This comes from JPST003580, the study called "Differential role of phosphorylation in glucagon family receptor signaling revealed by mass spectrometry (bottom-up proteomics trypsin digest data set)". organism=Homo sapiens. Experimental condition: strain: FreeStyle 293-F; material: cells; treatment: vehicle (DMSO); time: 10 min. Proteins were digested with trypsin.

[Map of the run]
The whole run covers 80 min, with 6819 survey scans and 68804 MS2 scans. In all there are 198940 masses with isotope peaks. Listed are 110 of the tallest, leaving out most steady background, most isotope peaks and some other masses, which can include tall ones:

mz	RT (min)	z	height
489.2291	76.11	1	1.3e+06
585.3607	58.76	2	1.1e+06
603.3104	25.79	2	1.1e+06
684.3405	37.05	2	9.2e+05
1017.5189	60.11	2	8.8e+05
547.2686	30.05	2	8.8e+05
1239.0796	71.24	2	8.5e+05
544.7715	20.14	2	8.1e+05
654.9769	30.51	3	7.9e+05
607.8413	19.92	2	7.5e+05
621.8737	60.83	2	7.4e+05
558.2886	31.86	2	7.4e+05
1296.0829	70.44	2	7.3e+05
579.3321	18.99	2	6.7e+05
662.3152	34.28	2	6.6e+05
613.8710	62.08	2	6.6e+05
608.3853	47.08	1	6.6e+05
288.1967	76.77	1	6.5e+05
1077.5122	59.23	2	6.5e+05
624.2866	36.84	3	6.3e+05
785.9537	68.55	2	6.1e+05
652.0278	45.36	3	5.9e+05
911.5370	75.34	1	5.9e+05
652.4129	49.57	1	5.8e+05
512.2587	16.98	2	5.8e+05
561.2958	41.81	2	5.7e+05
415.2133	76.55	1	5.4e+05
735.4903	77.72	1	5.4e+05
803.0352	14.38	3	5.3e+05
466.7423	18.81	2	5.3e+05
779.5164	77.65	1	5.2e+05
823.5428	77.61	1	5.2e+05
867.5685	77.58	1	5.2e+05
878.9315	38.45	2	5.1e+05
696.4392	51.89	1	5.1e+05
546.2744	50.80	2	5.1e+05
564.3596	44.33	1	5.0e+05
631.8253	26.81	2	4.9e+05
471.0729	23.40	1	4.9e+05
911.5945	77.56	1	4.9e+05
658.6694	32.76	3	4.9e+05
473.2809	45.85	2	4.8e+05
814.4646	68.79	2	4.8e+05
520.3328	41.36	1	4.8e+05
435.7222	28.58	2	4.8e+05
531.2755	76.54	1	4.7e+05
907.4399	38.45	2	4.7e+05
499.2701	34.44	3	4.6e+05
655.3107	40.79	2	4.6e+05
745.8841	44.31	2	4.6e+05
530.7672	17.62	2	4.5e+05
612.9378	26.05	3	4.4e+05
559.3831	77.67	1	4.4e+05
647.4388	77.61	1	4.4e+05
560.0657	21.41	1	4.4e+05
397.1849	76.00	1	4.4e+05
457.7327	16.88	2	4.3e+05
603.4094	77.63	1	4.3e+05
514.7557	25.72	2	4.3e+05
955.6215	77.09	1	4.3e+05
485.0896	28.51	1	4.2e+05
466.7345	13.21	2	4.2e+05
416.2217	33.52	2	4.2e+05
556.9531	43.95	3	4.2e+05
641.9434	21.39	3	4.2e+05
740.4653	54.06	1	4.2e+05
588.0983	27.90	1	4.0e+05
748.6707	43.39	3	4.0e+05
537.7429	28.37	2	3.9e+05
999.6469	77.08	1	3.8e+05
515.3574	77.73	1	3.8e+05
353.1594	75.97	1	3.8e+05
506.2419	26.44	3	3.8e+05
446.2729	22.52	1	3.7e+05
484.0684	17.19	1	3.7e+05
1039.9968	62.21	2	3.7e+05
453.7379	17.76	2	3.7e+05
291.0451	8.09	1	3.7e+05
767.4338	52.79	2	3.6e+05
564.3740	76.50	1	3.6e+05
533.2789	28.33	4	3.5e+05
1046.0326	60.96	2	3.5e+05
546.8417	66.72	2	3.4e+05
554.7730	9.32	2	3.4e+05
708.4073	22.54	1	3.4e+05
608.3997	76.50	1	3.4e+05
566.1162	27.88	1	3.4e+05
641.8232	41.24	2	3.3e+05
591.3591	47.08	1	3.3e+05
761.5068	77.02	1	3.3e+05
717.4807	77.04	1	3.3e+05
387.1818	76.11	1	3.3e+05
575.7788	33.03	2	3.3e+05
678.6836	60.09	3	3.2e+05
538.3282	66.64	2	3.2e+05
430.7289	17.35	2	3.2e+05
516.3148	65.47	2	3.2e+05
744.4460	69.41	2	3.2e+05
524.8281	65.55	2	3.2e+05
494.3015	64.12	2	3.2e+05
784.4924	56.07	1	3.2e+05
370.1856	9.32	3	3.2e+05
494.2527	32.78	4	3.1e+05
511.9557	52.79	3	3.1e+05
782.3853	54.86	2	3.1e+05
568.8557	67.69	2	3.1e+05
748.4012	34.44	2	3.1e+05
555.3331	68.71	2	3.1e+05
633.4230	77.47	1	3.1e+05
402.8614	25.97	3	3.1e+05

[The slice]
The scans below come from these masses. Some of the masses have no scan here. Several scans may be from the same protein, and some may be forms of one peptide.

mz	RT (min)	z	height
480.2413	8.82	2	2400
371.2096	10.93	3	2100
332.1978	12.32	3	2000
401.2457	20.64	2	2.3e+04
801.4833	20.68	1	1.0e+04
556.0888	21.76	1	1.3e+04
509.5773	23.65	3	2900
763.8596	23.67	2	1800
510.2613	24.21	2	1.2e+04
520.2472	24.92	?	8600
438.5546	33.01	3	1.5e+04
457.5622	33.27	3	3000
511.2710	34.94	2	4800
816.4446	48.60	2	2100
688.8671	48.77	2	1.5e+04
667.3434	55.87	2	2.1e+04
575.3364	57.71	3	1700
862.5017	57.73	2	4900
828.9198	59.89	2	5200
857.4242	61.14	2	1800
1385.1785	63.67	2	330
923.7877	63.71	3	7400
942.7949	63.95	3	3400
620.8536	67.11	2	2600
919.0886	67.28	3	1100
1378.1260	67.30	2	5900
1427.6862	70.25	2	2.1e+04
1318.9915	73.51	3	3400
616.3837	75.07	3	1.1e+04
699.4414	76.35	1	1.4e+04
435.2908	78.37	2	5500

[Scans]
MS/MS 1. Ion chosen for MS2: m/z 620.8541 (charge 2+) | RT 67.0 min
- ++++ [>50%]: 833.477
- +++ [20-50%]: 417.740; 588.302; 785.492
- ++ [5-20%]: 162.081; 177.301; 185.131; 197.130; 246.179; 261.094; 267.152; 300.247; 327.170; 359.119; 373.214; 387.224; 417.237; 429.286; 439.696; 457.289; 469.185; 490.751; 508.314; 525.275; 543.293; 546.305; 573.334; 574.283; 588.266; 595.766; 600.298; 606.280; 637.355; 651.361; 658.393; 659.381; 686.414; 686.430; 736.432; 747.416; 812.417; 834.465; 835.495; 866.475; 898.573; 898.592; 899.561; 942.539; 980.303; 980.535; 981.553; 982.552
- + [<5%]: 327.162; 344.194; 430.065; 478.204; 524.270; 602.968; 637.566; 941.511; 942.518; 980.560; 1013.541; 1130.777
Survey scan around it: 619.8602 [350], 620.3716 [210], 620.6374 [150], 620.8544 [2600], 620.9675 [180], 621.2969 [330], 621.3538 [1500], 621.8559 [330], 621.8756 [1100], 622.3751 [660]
Fragment matches: 833.477 (y7) | 588.302 (int. PVIYD) | 736.432 (y6) | 417.237 (y7++) | 637.355 (y5) | 246.179 (y2) | 980.535 (y8) | 524.270 (y4) | 344.194 (int. FPV)
Best match: LFFPVIYDVK (confidence 99%)

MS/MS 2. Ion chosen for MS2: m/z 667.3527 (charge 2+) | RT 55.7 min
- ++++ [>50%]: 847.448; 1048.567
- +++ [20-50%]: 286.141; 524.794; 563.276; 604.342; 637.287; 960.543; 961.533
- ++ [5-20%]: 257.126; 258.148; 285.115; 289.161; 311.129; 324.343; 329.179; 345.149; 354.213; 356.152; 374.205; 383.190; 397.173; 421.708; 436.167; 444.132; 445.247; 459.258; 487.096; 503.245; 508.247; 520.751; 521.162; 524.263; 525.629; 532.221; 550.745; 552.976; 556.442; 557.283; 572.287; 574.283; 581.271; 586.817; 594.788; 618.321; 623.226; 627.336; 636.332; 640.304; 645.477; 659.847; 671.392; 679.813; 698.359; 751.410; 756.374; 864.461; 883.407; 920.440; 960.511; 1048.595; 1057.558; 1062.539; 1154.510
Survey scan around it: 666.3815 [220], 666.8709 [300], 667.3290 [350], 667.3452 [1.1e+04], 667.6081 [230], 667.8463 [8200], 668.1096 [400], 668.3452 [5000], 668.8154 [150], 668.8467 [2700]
Fragment matches: 847.448 (y7-NH3) | 1048.567 (y9) | 524.794 (y9++) | 604.342 (y5) | 286.141 (b2) | 751.410 (y6) | 258.148 (a2) | 383.190 (b3) | 445.247 (int. PSIF)
Best match: (+57.02)-LDPSIFESLQK (confidence 35%)

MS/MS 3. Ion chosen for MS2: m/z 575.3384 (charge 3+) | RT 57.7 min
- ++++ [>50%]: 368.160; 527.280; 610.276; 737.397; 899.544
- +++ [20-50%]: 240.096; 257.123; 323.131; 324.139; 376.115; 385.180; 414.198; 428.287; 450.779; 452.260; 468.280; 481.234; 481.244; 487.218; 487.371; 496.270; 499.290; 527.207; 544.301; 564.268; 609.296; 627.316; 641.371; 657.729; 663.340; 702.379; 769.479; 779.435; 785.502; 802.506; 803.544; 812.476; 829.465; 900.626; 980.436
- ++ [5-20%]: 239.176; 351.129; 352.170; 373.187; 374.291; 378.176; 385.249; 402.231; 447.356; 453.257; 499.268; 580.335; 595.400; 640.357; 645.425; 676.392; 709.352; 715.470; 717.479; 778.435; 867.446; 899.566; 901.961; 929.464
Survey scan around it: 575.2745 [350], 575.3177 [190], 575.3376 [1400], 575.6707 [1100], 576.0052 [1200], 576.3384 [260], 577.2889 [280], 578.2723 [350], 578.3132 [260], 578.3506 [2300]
Fragment matches: 368.160 (b3-NH3) | 527.280 (int. PSASAL) | 610.276 (b5-NH3) | 414.198 (int. PSASA) | 481.244 (b4-NH3) | 802.506 (y8) | 385.180 (b3) | 257.123 (b2) | 609.296 (b5-H2O) | 240.096 (b2-NH3) | 627.316 (b5) | 715.470 (y7) | 709.352 (b6-NH3) | 899.566 (y9)
Best match: (+57.02)-QAQIEVVPSASALIIK (confidence 40%)

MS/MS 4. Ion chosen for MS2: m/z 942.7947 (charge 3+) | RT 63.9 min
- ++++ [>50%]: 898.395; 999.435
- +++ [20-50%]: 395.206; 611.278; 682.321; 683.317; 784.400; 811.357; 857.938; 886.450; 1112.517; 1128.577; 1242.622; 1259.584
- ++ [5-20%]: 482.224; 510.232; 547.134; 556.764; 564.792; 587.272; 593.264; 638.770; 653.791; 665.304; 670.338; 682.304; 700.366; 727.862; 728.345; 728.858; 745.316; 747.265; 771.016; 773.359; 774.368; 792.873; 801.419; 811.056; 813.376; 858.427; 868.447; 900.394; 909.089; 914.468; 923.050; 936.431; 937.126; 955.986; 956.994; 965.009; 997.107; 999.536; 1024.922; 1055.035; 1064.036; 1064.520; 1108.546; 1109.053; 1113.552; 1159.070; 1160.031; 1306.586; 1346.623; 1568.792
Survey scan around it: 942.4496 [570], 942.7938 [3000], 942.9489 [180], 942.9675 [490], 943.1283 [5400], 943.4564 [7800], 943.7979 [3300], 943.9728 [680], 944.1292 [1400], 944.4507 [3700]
Fragment matches: 999.435 (y9) | 898.395 (y8) | 886.450 (b7) | 611.278 (y5) | 1112.517 (y10) | 1128.577 (b9) | 857.938 (b14++) | 784.400 (b13++) | 395.206 (y3) | 811.357 (y7) | 1242.622 (b10) | 1259.584 (y11) | 682.321 (y6) | 999.536 (b8) | 510.232 (y4) | 937.126 (prec-NH3+++) | 564.792 (b9++) | 965.009 (b16++) | 670.338 (b11++) | 1109.053 (b19++ M+1) | 914.468 (b15++) | 792.873 (y14++) | 556.764 (y10++) | 773.359 (b6) | 868.447 (b7-H2O) | 1064.036 (b18-H2O++) | 593.264 (y5-H2O) | 1159.070 (b20++) | 955.986 (b16-H2O++) | 1108.546 (b19++) | 1064.520 (b18-NH3++) | 727.862 (b12++)
Best match: (+57.02)-KLSEEEILENPDLFLTSEATDYGR (confidence 30%) or KLSE(+57.02)EEILENPDLFLTSEATDYGR (confidence 10%) or KLSEE(+57.02)EILENPDLFLTSEATDYGR (confidence 10%) or KLSEEE(+57.02)ILENPDLFLTSEATDYGR (confidence 10%)
The fragments leave the site open.

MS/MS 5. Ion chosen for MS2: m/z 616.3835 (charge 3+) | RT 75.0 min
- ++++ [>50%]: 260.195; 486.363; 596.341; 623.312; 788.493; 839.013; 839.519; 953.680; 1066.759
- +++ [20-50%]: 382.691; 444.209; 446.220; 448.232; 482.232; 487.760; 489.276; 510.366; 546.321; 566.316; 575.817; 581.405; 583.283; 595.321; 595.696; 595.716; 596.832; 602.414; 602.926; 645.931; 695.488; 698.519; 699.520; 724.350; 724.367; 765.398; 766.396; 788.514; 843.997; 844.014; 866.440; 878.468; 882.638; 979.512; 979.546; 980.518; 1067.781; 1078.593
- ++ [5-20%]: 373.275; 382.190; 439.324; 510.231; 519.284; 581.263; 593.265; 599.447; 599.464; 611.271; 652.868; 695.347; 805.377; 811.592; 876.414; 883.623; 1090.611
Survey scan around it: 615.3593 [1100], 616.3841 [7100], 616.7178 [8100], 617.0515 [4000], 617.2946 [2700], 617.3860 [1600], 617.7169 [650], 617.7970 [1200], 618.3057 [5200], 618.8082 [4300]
Fragment matches: 839.519 (y16++ M+1) | 953.680 (y9) | 788.493 (y15++) | 839.013 (y16++) | 486.363 (y4) | 1066.759 (y10) | 260.195 (y2) | 882.638 (y8) | 444.209 (b4) | 645.931 (y12++) | 698.519 (y6) | 602.414 (y11++) | 566.316 (b11-H2O++) | 373.275 (y3) | 382.190 (b7-H2O++) | 599.447 (y5) | 811.592 (y7)
Best match: (+57.02)-LTGDLSHLAAIVILLLK (confidence 90%)

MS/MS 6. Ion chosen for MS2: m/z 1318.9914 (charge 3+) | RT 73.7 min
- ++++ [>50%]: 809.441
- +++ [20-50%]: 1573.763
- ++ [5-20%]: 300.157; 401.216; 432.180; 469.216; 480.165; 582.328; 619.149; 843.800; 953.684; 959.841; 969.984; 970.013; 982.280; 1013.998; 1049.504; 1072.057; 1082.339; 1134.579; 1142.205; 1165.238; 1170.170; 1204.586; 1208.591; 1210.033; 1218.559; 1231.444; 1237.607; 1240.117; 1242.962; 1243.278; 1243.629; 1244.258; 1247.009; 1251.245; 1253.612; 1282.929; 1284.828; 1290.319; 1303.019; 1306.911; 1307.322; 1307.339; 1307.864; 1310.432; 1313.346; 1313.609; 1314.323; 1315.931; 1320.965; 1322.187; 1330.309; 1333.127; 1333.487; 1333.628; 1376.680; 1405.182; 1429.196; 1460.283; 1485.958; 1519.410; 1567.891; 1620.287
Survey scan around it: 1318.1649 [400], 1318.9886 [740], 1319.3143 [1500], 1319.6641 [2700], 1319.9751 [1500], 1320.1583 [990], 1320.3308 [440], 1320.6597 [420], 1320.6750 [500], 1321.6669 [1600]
Fragment matches: -
Best match: unidentified

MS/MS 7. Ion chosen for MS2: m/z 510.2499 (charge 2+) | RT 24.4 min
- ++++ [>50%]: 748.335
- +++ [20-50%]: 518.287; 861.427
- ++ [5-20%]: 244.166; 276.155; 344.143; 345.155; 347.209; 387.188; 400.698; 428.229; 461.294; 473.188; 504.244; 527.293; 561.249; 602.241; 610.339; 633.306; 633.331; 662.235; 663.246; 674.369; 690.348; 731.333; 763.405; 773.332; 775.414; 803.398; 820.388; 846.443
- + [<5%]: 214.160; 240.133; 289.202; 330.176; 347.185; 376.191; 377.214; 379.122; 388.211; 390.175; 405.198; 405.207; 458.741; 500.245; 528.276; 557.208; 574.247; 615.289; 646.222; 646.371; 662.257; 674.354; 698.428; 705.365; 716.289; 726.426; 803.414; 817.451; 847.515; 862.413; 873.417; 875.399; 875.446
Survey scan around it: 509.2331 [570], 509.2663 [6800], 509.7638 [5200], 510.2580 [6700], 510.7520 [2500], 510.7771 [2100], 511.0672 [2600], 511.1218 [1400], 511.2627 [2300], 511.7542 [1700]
Fragment matches: 748.335 (y6) | 861.427 (y7) | 518.287 (y4) | 633.306 (y5) | 276.155 (y2) | 344.143 (int. IDD) | 244.166 (a2) | 387.188 (b3) | 473.188 (int. DDLE) | 405.198 (y3) | 615.289 (b5)
Best match: (+57.02)-TIDDLEEK (confidence 85%)

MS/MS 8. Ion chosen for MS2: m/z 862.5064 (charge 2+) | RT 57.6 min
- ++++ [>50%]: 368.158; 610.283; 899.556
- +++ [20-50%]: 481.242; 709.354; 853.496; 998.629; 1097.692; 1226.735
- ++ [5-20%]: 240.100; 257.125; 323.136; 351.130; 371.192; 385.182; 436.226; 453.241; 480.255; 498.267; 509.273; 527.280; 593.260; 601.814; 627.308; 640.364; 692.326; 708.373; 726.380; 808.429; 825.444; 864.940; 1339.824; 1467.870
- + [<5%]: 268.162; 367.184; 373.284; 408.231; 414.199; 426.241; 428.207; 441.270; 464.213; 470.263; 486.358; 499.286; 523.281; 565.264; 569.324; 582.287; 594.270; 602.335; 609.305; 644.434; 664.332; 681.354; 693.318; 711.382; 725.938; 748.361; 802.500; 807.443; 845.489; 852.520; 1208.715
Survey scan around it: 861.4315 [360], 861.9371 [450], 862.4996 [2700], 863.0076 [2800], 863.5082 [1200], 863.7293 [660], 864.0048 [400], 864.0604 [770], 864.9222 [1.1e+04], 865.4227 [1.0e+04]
Fragment matches: -
Best match: no reliable match

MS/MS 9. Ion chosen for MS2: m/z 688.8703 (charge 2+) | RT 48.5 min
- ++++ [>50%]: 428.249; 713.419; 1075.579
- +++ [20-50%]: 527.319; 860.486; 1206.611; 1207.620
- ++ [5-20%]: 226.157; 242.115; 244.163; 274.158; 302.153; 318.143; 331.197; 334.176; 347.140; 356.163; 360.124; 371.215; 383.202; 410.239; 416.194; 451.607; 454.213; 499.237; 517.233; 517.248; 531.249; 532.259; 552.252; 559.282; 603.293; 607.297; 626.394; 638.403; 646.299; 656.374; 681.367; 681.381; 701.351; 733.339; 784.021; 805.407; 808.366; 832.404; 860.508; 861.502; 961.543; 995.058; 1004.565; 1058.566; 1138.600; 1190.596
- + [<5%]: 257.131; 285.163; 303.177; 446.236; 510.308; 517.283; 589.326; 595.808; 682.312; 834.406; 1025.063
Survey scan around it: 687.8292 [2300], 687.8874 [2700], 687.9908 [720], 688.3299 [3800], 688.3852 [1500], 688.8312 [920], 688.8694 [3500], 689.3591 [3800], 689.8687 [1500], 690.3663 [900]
Fragment matches: 1075.579 (y10) | 428.249 (y4) | 713.419 (y7) | 1207.620 (y11 M+1) | 1206.611 (y11) | 860.486 (y8) | 527.319 (y5) | 274.158 (a2) | 961.543 (y9) | 410.239 (y4-H2O) | 226.157 (y2-H2O) | 517.248 (b4) | 646.299 (b5-H2O) | 302.153 (b2) | 832.404 (b7-H2O) | 626.394 (y6) | 733.339 (b6-H2O) | 331.197 (y3) | 1058.566 (y10-NH3) | 499.237 (b4-H2O) | 334.176 (int. FSV) | 416.194 (b3) | 244.163 (y2) | 347.140 (int. MNT)
Best match: (+57.02)-IMNTFSVVPSPK (confidence 85%)

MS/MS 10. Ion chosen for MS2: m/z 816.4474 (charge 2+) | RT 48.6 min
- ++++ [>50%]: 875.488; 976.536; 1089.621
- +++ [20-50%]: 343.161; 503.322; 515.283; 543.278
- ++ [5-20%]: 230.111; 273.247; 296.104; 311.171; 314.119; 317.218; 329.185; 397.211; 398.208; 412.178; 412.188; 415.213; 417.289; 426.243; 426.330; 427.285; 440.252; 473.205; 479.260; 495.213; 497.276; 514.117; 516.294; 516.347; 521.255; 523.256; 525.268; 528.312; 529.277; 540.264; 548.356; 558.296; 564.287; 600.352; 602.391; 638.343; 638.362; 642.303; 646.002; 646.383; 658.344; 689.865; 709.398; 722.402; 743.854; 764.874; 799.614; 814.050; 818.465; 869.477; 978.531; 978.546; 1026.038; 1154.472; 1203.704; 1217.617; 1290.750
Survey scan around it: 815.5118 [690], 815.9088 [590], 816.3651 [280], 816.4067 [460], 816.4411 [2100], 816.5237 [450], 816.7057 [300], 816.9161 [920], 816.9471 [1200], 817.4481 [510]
Fragment matches: -
Best match: no confident match

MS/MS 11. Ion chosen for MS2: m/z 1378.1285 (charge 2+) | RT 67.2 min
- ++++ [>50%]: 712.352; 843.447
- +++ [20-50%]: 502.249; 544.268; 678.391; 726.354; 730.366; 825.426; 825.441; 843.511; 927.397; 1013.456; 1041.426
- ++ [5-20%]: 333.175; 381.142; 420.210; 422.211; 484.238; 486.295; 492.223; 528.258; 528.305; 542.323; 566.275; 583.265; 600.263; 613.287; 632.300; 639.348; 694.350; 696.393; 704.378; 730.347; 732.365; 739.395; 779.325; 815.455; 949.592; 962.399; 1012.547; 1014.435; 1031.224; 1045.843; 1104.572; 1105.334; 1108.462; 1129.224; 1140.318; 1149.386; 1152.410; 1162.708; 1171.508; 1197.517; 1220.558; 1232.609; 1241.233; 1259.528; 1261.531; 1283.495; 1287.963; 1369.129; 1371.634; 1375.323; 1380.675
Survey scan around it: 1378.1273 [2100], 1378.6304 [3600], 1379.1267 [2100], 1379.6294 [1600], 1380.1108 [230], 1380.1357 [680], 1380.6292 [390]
Fragment matches: 843.447 (b8) | 712.352 (b7-H2O) | 730.366 (b7) | 825.441 (b8-H2O) | 1041.426 (y9) | 544.268 (b5) | 1013.456 (y17++) | 420.210 (y4) | 1232.609 (b11) | 1220.558 (y21++) | 1369.129 (prec-H2O++) | 815.455 (a8) | 1259.528 (y11) | 333.175 (y3) | 613.287 (b6-H2O) | 779.325 (y7)
Best match: LDSVESVLPYEYTAFDFC(+57.02)QASEGK (confidence 90%)

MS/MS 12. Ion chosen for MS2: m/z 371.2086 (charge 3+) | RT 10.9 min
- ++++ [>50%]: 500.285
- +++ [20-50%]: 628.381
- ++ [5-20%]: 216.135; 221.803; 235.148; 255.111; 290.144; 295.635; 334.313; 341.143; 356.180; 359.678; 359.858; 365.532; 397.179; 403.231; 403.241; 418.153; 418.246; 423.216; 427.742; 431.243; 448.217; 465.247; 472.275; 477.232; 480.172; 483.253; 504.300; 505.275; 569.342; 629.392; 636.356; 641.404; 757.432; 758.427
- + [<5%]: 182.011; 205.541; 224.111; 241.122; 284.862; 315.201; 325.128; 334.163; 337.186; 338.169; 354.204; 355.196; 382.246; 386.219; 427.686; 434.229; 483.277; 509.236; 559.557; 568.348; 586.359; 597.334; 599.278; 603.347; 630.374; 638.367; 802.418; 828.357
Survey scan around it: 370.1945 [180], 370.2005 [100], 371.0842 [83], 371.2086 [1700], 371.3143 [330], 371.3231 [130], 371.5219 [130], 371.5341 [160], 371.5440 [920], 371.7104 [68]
Fragment matches: 500.285 (y4) | 628.381 (y5) | 403.231 (y3) | 483.253 (y4-NH3) | 427.742 (y7++) | 757.432 (y6) | 365.532 (prec-NH3+++) | 290.144 (y2) | 338.169 (b3-NH3) | 337.186 (b3-H2O) | 355.196 (b3) | 241.122 (b2-NH3)
Best match: KEPEKPIDR (confidence 99%)

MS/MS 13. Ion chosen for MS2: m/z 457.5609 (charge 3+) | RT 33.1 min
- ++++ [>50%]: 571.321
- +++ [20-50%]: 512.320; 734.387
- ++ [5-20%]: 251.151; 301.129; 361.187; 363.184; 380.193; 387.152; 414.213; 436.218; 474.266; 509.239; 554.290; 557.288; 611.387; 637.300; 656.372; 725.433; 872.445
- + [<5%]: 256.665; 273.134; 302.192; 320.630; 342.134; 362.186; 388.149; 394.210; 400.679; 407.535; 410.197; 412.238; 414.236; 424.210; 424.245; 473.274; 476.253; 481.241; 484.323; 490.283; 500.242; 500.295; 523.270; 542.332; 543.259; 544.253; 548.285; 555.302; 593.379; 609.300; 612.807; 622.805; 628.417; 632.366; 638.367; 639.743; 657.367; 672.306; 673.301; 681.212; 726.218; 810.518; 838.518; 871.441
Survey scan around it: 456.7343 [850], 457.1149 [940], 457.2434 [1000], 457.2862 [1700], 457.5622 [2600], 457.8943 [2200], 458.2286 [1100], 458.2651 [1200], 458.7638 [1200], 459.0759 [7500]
Fragment matches: 571.321 (y5) | 734.387 (y6) | 474.266 (y4) | 557.288 (y9++) | 361.187 (y3) | 387.152 (b3) | 380.193 (int. ELH) | 509.239 (int. EELH) | 301.129 (int. HY) | 554.290 (y5-NH3) | 637.300 (b5) | 414.213 (int. LHY) | 436.218 (y7++) | 251.151 (int. LH) | 548.285 (y9-H2O++) | 400.679 (b6++) | 871.441 (y7) | 609.300 (a5) | 612.807 (y10-H2O++) | 362.186 (int. ELH-H2O) | 273.134 (int. HY-CO) | 543.259 (int. ELHY) | 500.242 (b4)
Best match: (+57.02)-AEELHYPLGER (confidence 70%)

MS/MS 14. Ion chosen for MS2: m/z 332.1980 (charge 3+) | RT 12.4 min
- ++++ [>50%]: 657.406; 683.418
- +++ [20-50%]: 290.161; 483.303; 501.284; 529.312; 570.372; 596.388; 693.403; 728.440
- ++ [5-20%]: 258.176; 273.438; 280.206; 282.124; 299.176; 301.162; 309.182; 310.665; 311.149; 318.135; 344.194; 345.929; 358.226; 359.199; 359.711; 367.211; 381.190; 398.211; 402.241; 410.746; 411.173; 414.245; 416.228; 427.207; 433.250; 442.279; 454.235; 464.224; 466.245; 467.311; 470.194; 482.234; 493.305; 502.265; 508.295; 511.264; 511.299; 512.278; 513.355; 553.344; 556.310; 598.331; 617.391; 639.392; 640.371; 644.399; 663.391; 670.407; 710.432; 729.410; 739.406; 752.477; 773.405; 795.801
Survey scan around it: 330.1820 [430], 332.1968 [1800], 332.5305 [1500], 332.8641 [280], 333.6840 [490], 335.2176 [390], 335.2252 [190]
Fragment matches: 657.406 (y6) | 570.372 (y5) | 414.245 (int. LSGR) | 553.344 (y5-NH3) | 640.371 (y6-NH3) | 359.199 (b7-H2O++) | 310.665 (b6-H2O++) | 416.228 (b8-NH3++) | 301.162 (int. SGR) | 639.392 (y6-H2O) | 464.224 (b5-H2O) | 752.477 (y7-H2O) | 482.234 (b5) | 513.355 (y4)
Best match: HSLSGRPLK (confidence 90%)

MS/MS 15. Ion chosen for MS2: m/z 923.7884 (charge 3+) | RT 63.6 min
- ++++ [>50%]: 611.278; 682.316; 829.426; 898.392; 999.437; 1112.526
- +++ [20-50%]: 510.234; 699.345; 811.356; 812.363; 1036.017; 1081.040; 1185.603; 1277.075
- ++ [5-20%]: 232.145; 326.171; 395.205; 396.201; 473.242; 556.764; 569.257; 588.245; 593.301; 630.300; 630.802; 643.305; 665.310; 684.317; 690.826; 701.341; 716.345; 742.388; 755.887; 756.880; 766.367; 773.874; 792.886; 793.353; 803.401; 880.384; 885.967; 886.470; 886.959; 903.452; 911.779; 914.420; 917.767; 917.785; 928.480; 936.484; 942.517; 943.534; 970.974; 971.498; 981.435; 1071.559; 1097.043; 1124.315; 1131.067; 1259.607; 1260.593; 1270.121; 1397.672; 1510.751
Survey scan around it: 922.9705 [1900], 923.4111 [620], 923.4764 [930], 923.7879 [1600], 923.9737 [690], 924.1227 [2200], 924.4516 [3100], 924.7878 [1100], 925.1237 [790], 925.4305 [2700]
Fragment matches: 999.437 (y9) | 682.316 (y6) | 898.392 (y8) | 611.278 (y5) | 829.426 (b7) | 1112.526 (y10) | 510.234 (y4) | 811.356 (y7) | 1185.603 (b10) | 699.345 (b12++) | 1036.017 (b18-NH3++) | 755.887 (b13++) | 1071.559 (b9) | 395.205 (y3) | 936.484 (b16++) | 1259.607 (y11) | 942.517 (b8) | 917.785 (prec-H2O+++) | 793.353 (y7-H2O) | 1260.593 (b22-H2O++) | 792.886 (y14++) | 556.764 (y10++) | 1510.751 (b13) | 716.345 (b6) | 1397.672 (b12) | 473.242 (int. PDLF) | 232.145 (y2) | 880.384 (y8-H2O) | 630.802 (y11++ M+1) | 971.498 (b17-NH3++) | 885.967 (b15++) | 981.435 (y9-H2O) | 914.420 (y16++) | 593.301 (b10++) | 326.171 (int. PDL) | 690.826 (b12-NH3++) | 970.974 (y17++) | 630.300 (y11++)
Best match: KLSEEEILENPDLFLTSEATDYGR (confidence 99%)

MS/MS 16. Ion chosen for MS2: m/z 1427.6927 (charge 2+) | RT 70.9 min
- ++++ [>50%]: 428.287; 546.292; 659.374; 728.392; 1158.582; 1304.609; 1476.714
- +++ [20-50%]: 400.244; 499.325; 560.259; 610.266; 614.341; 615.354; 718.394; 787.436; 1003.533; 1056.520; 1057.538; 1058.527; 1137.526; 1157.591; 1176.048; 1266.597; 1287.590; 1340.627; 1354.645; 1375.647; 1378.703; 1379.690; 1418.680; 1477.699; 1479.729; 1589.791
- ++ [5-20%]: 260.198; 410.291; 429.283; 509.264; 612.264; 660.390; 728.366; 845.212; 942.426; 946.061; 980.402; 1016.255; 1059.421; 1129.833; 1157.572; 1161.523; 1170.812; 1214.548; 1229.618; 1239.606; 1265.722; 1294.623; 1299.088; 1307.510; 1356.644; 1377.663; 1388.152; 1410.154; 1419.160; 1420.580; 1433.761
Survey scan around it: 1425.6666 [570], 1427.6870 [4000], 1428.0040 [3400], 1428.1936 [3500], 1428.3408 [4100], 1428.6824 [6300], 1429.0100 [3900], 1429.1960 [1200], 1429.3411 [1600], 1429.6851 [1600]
Fragment matches: 659.374 (b5) | 428.287 (y4) | 546.292 (b4) | 728.392 (y7) | 1476.714 (y15) | 1304.609 (y13) | 1056.520 (y11) | 1589.791 (y16) | 1375.647 (y14) | 499.325 (y5) | 787.436 (b6) | 1418.680 (prec-H2O++) | 1378.703 (b11) | 614.341 (y6) | 1479.729 (b12) | 1287.590 (y13-NH3) | 1003.533 (b8-H2O) | 1419.160 (prec-NH3++) | 260.198 (y2) | 1157.572 (y12)
Best match: (+57.02)-IVEFLQSFDEITAM(+15.99)TGDGVNDAPALK (confidence 75%)

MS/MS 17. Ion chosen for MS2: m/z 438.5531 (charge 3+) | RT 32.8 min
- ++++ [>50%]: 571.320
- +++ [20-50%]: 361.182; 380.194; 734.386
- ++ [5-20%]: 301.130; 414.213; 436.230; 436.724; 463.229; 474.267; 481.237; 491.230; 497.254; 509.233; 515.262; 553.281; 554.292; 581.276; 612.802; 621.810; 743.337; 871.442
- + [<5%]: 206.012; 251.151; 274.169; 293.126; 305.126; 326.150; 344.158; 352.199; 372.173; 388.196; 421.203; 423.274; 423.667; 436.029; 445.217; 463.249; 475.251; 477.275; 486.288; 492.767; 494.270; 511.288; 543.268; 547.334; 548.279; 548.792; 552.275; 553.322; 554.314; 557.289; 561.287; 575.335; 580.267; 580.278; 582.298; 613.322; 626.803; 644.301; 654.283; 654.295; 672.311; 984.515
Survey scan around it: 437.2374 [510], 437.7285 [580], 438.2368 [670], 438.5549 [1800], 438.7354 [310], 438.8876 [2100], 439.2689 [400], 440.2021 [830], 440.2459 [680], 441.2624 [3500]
Fragment matches: 571.320 (y5) | 734.386 (y6) | 361.182 (y3) | 380.194 (int. ELH) | 612.802 (y10-H2O++) | 871.442 (y7) | 474.267 (y4) | 621.810 (y10++) | 554.292 (y5-NH3) | 414.213 (int. LHY) | 436.230 (y7++) | 301.130 (int. HY) | 743.337 (b6) | 509.233 (int. EELH) | 557.289 (y9++) | 492.767 (y8++) | 344.158 (y3-NH3) | 580.267 (b5) | 548.279 (y9-H2O++) | 552.275 (a5) | 251.151 (int. LH) | 372.173 (b6++)
Best match: AEELHYPLGER (confidence 99%)

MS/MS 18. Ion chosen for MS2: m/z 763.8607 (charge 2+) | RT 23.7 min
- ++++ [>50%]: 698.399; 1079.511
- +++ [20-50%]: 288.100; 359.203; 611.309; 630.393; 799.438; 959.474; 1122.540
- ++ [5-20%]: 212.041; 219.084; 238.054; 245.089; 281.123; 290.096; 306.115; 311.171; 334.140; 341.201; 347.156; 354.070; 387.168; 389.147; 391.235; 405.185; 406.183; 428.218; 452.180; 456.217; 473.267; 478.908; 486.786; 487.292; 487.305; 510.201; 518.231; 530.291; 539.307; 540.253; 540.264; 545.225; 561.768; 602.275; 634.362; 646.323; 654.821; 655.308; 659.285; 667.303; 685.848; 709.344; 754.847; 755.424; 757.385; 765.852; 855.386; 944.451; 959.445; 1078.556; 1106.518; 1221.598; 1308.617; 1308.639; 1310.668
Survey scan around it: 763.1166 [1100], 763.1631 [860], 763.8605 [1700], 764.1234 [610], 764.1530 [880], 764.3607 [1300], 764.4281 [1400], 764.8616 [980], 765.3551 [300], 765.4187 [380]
Fragment matches: 698.399 (y6) | 1122.540 (y9) | 799.438 (y7) | 959.474 (y8) | 359.203 (y3) | 288.100 (b3-H2O) | 611.309 (y10++) | 387.168 (b4-H2O) | 561.768 (y9++) | 654.821 (y11++) | 306.115 (b3) | 1221.598 (y10) | 754.847 (prec-H2O++) | 405.185 (b4) | 510.201 (int. SVYC(+57.02)) | 1308.639 (y11) | 219.084 (b2) | 487.305 (y4)
Best match: SMSVYC(+57.02)TPNKPSR (confidence 99%)

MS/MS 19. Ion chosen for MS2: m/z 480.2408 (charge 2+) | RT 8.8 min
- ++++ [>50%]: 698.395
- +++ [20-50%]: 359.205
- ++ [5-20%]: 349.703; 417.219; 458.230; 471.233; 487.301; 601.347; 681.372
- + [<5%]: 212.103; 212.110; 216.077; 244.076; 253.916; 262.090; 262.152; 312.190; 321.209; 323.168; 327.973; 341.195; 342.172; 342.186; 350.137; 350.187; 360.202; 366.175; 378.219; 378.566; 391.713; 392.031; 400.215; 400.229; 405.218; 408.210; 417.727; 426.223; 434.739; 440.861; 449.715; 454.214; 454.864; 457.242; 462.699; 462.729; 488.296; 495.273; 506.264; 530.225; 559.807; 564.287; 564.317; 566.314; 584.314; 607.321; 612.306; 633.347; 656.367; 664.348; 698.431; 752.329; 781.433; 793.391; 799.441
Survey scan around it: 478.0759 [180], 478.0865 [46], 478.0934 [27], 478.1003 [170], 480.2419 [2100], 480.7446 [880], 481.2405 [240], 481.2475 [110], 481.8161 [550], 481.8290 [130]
Against scan 18, the neutral mass is about 567.24 Da lighter. The peaks in common include that scan's y3, y4, y6 and y7.
Fragment matches: 698.395 (y6) | 359.205 (y3) | 349.703 (y6++) | 487.301 (y4) | 601.347 (y5) | 471.233 (prec-H2O++) | 681.372 (y6-NH3) | 584.314 (y5-NH3) | 400.229 (y7++) | 244.076 (b2-H2O) | 799.441 (y7) | 262.090 (b2) | 262.152 (y2) | 212.103 (int. PN) | 781.433 (y7-H2O) | 341.195 (y3-H2O) | 391.713 (y7-NH3++) | 342.172 (y3-NH3)
Best match: C(+57.02)TPNKPSR (confidence 99%)

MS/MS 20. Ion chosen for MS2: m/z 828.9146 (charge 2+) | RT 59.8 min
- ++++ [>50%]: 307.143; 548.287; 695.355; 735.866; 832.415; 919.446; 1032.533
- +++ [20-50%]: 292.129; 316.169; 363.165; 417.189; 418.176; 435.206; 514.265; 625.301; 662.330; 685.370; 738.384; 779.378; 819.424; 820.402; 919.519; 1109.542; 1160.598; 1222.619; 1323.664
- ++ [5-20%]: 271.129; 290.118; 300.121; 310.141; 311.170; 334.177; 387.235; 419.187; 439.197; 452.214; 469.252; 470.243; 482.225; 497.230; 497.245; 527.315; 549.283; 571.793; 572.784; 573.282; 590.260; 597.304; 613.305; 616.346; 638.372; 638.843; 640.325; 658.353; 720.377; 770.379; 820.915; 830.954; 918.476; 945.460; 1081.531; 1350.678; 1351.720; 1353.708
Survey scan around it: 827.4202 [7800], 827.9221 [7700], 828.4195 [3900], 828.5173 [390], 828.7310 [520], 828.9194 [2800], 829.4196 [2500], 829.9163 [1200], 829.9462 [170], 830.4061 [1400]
Fragment matches: 919.446 (y7) | 307.143 (y2) | 1032.533 (y8) | 832.415 (y6) | 735.866 (y11++) | 548.287 (y4) | 695.355 (y5) | 662.330 (y10++) | 820.402 (prec-NH3++) | 435.206 (y3) | 418.176 (y3-NH3) | 1222.619 (b10) | 738.384 (b6) | 1160.598 (y9) | 417.189 (y3-H2O) | 316.169 (b3-H2O) | 1109.542 (b9) | 1323.664 (y10) | 292.129 (int. YQ) | 779.378 (y12++) | 625.301 (b5) | 334.177 (b3) | 945.460 (b8-NH3) | 1350.678 (b11) | 290.118 (y2-NH3) | 497.245 (b4) | 439.197 (int. FYQ) | 571.793 (y9-H2O++) | 597.304 (a5) | 770.379 (y12-H2O++) | 720.377 (b6-H2O)
Best match: VSFYQLSHFLQC(+57.02)K (confidence 99%)

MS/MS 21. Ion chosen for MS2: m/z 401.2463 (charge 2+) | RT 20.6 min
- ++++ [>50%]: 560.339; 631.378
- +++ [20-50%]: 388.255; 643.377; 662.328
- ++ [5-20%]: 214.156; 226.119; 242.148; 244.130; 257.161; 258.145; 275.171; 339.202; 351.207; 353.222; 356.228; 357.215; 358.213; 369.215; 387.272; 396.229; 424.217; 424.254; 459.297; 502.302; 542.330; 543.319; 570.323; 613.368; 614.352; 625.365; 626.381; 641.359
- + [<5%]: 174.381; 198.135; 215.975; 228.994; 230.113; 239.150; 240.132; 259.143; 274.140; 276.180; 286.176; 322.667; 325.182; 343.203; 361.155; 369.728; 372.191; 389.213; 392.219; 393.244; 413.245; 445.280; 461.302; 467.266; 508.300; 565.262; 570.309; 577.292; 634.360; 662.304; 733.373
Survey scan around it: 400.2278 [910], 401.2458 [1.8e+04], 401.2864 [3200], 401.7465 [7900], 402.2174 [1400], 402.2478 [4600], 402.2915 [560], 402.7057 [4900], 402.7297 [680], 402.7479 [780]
Fragment matches: 631.378 (y6) | 560.339 (y5) | 388.255 (y3) | 258.145 (y2-NH3) | 459.297 (y4) | 214.156 (a2) | 242.148 (b2) | 275.171 (y2) | 613.368 (y6-H2O) | 543.319 (y5-NH3) | 257.161 (y2-H2O) | 226.119 (int. ATA-H2O) | 396.229 (b4-H2O) | 542.330 (y5-H2O) | 357.215 (int. ATAL) | 614.352 (y6-NH3) | 244.130 (int. ATA) | 325.182 (b3-H2O) | 286.176 (int. TAL) | 343.203 (b3)
Best match: (+57.02)-LATALQK (confidence 85%)

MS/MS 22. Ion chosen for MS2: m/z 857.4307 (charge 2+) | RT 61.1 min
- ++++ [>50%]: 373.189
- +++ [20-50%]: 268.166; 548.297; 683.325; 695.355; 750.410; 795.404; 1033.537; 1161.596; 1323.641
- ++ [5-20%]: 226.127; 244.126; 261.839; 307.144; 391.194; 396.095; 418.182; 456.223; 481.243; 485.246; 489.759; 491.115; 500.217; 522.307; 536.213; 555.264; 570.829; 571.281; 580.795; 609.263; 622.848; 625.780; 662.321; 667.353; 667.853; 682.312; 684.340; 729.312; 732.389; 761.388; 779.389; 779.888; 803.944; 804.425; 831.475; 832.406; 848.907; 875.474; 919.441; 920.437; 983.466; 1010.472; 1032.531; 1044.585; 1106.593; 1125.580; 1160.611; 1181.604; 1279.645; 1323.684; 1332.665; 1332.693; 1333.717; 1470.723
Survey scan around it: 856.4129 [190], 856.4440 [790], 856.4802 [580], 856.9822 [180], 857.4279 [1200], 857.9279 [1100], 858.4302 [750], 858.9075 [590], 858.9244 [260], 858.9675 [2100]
Relative to scan 20, the neutral mass is about 57.03 Da heavier. The peaks in common include scan 20's y5, y6, y7, y8, y9, y10, y10++ and y12++. Shifted by that mass: that scan's b6 to 795.404, b10 to 1279.645.
Fragment matches: 373.189 (b3-H2O) | 1323.641 (y10) | 795.404 (b6) | 695.355 (y5) | 1470.723 (y11) | 391.194 (b3) | 1279.645 (b10) | 1160.611 (y9) | 920.437 (y7 M+1) | 919.441 (y7) | 779.888 (y12++ M+1) | 1032.531 (y8) | 832.406 (y6) | 662.321 (y10++) | 779.389 (y12++) | 418.182 (y3-NH3) | 682.312 (b5) | 848.907 (prec-NH3++) | 307.144 (y2) | 244.126 (b2) | 485.246 (int. LSHF) | 580.795 (y9++)
Best match: (+57.02)-VSFYQLSHFLQC(+57.02)K (confidence 85%)

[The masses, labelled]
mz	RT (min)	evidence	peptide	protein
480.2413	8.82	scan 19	C(+57.02)TPNKPSR	ATP2A2
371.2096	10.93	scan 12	KEPEKPIDR	SAP18
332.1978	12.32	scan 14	HSLSGRPLK	HNRNPM
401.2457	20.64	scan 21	(+57.02)-LATALQK	TPM4 (or a close relative)
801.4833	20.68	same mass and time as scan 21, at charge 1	(+57.02)-LATALQK	TPM4 (or a close relative)
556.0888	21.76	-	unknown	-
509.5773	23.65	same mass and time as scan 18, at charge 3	SMSVYC(+57.02)TPNKPSR	ATP2A2
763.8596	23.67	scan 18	SMSVYC(+57.02)TPNKPSR	ATP2A2
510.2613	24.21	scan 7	(+57.02)-TIDDLEEK	TPM4
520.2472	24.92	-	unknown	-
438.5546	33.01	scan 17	AEELHYPLGER	RCN2
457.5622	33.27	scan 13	(+57.02)-AEELHYPLGER (uncertain)	RCN2, if the peptide is right
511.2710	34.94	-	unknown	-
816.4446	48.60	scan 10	unknown	-
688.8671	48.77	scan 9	(+57.02)-IMNTFSVVPSPK	TUBB (or a close relative)
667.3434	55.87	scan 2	(+57.02)-LDPSIFESLQK (only a guess)	RUVBL1, if the peptide is right
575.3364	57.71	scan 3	(+57.02)-QAQIEVVPSASALIIK (only a guess)	RPL12, if the peptide is right
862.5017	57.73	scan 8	unknown	-
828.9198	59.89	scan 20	VSFYQLSHFLQC(+57.02)K	ATP2A2
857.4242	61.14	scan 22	(+57.02)-VSFYQLSHFLQC(+57.02)K	ATP2A2
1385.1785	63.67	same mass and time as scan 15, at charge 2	KLSEEEILENPDLFLTSEATDYGR	RCN2
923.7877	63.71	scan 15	KLSEEEILENPDLFLTSEATDYGR	RCN2
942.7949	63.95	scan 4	(+57.02)-KLSEEEILENPDLFLTSEATDYGR (only a guess)	RCN2, if the peptide is right
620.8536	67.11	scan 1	LFFPVIYDVK	CNOT7
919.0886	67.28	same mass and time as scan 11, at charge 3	LDSVESVLPYEYTAFDFC(+57.02)QASEGK	TM9SF2
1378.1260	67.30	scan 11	LDSVESVLPYEYTAFDFC(+57.02)QASEGK	TM9SF2
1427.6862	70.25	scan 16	(+57.02)-IVEFLQSFDEITAM(+15.99)TGDGVNDAPALK (uncertain)	ATP2A2, if the peptide is right
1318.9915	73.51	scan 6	unknown	-
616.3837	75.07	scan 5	(+57.02)-LTGDLSHLAAIVILLLK	KDELR2
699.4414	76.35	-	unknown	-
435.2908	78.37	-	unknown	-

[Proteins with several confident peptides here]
- Scans 7 and 21: 2 peptides of Tropomyosin alpha-4 chain (TPM4, P67936). These scans cover residues 70-76 and 216-223 of its 248 residues. 1 of the peptides could also come from a close relative.
- Scans 15 and 17: 2 peptides of Reticulocalbin-2 (RCN2, Q14257). These scans cover residues 25-35 and 282-305 of its 317 residues. Scans 4 and 13 may belong here too.
- Scans 18, 19, 20 and 22: 3 peptides of Sarcoplasmic/endoplasmic reticulum calcium ATPase 2 (ATP2A2, P16615). These scans cover residues 493-505 and 864-876 of its 1042 residues. Scan 16 may belong here too.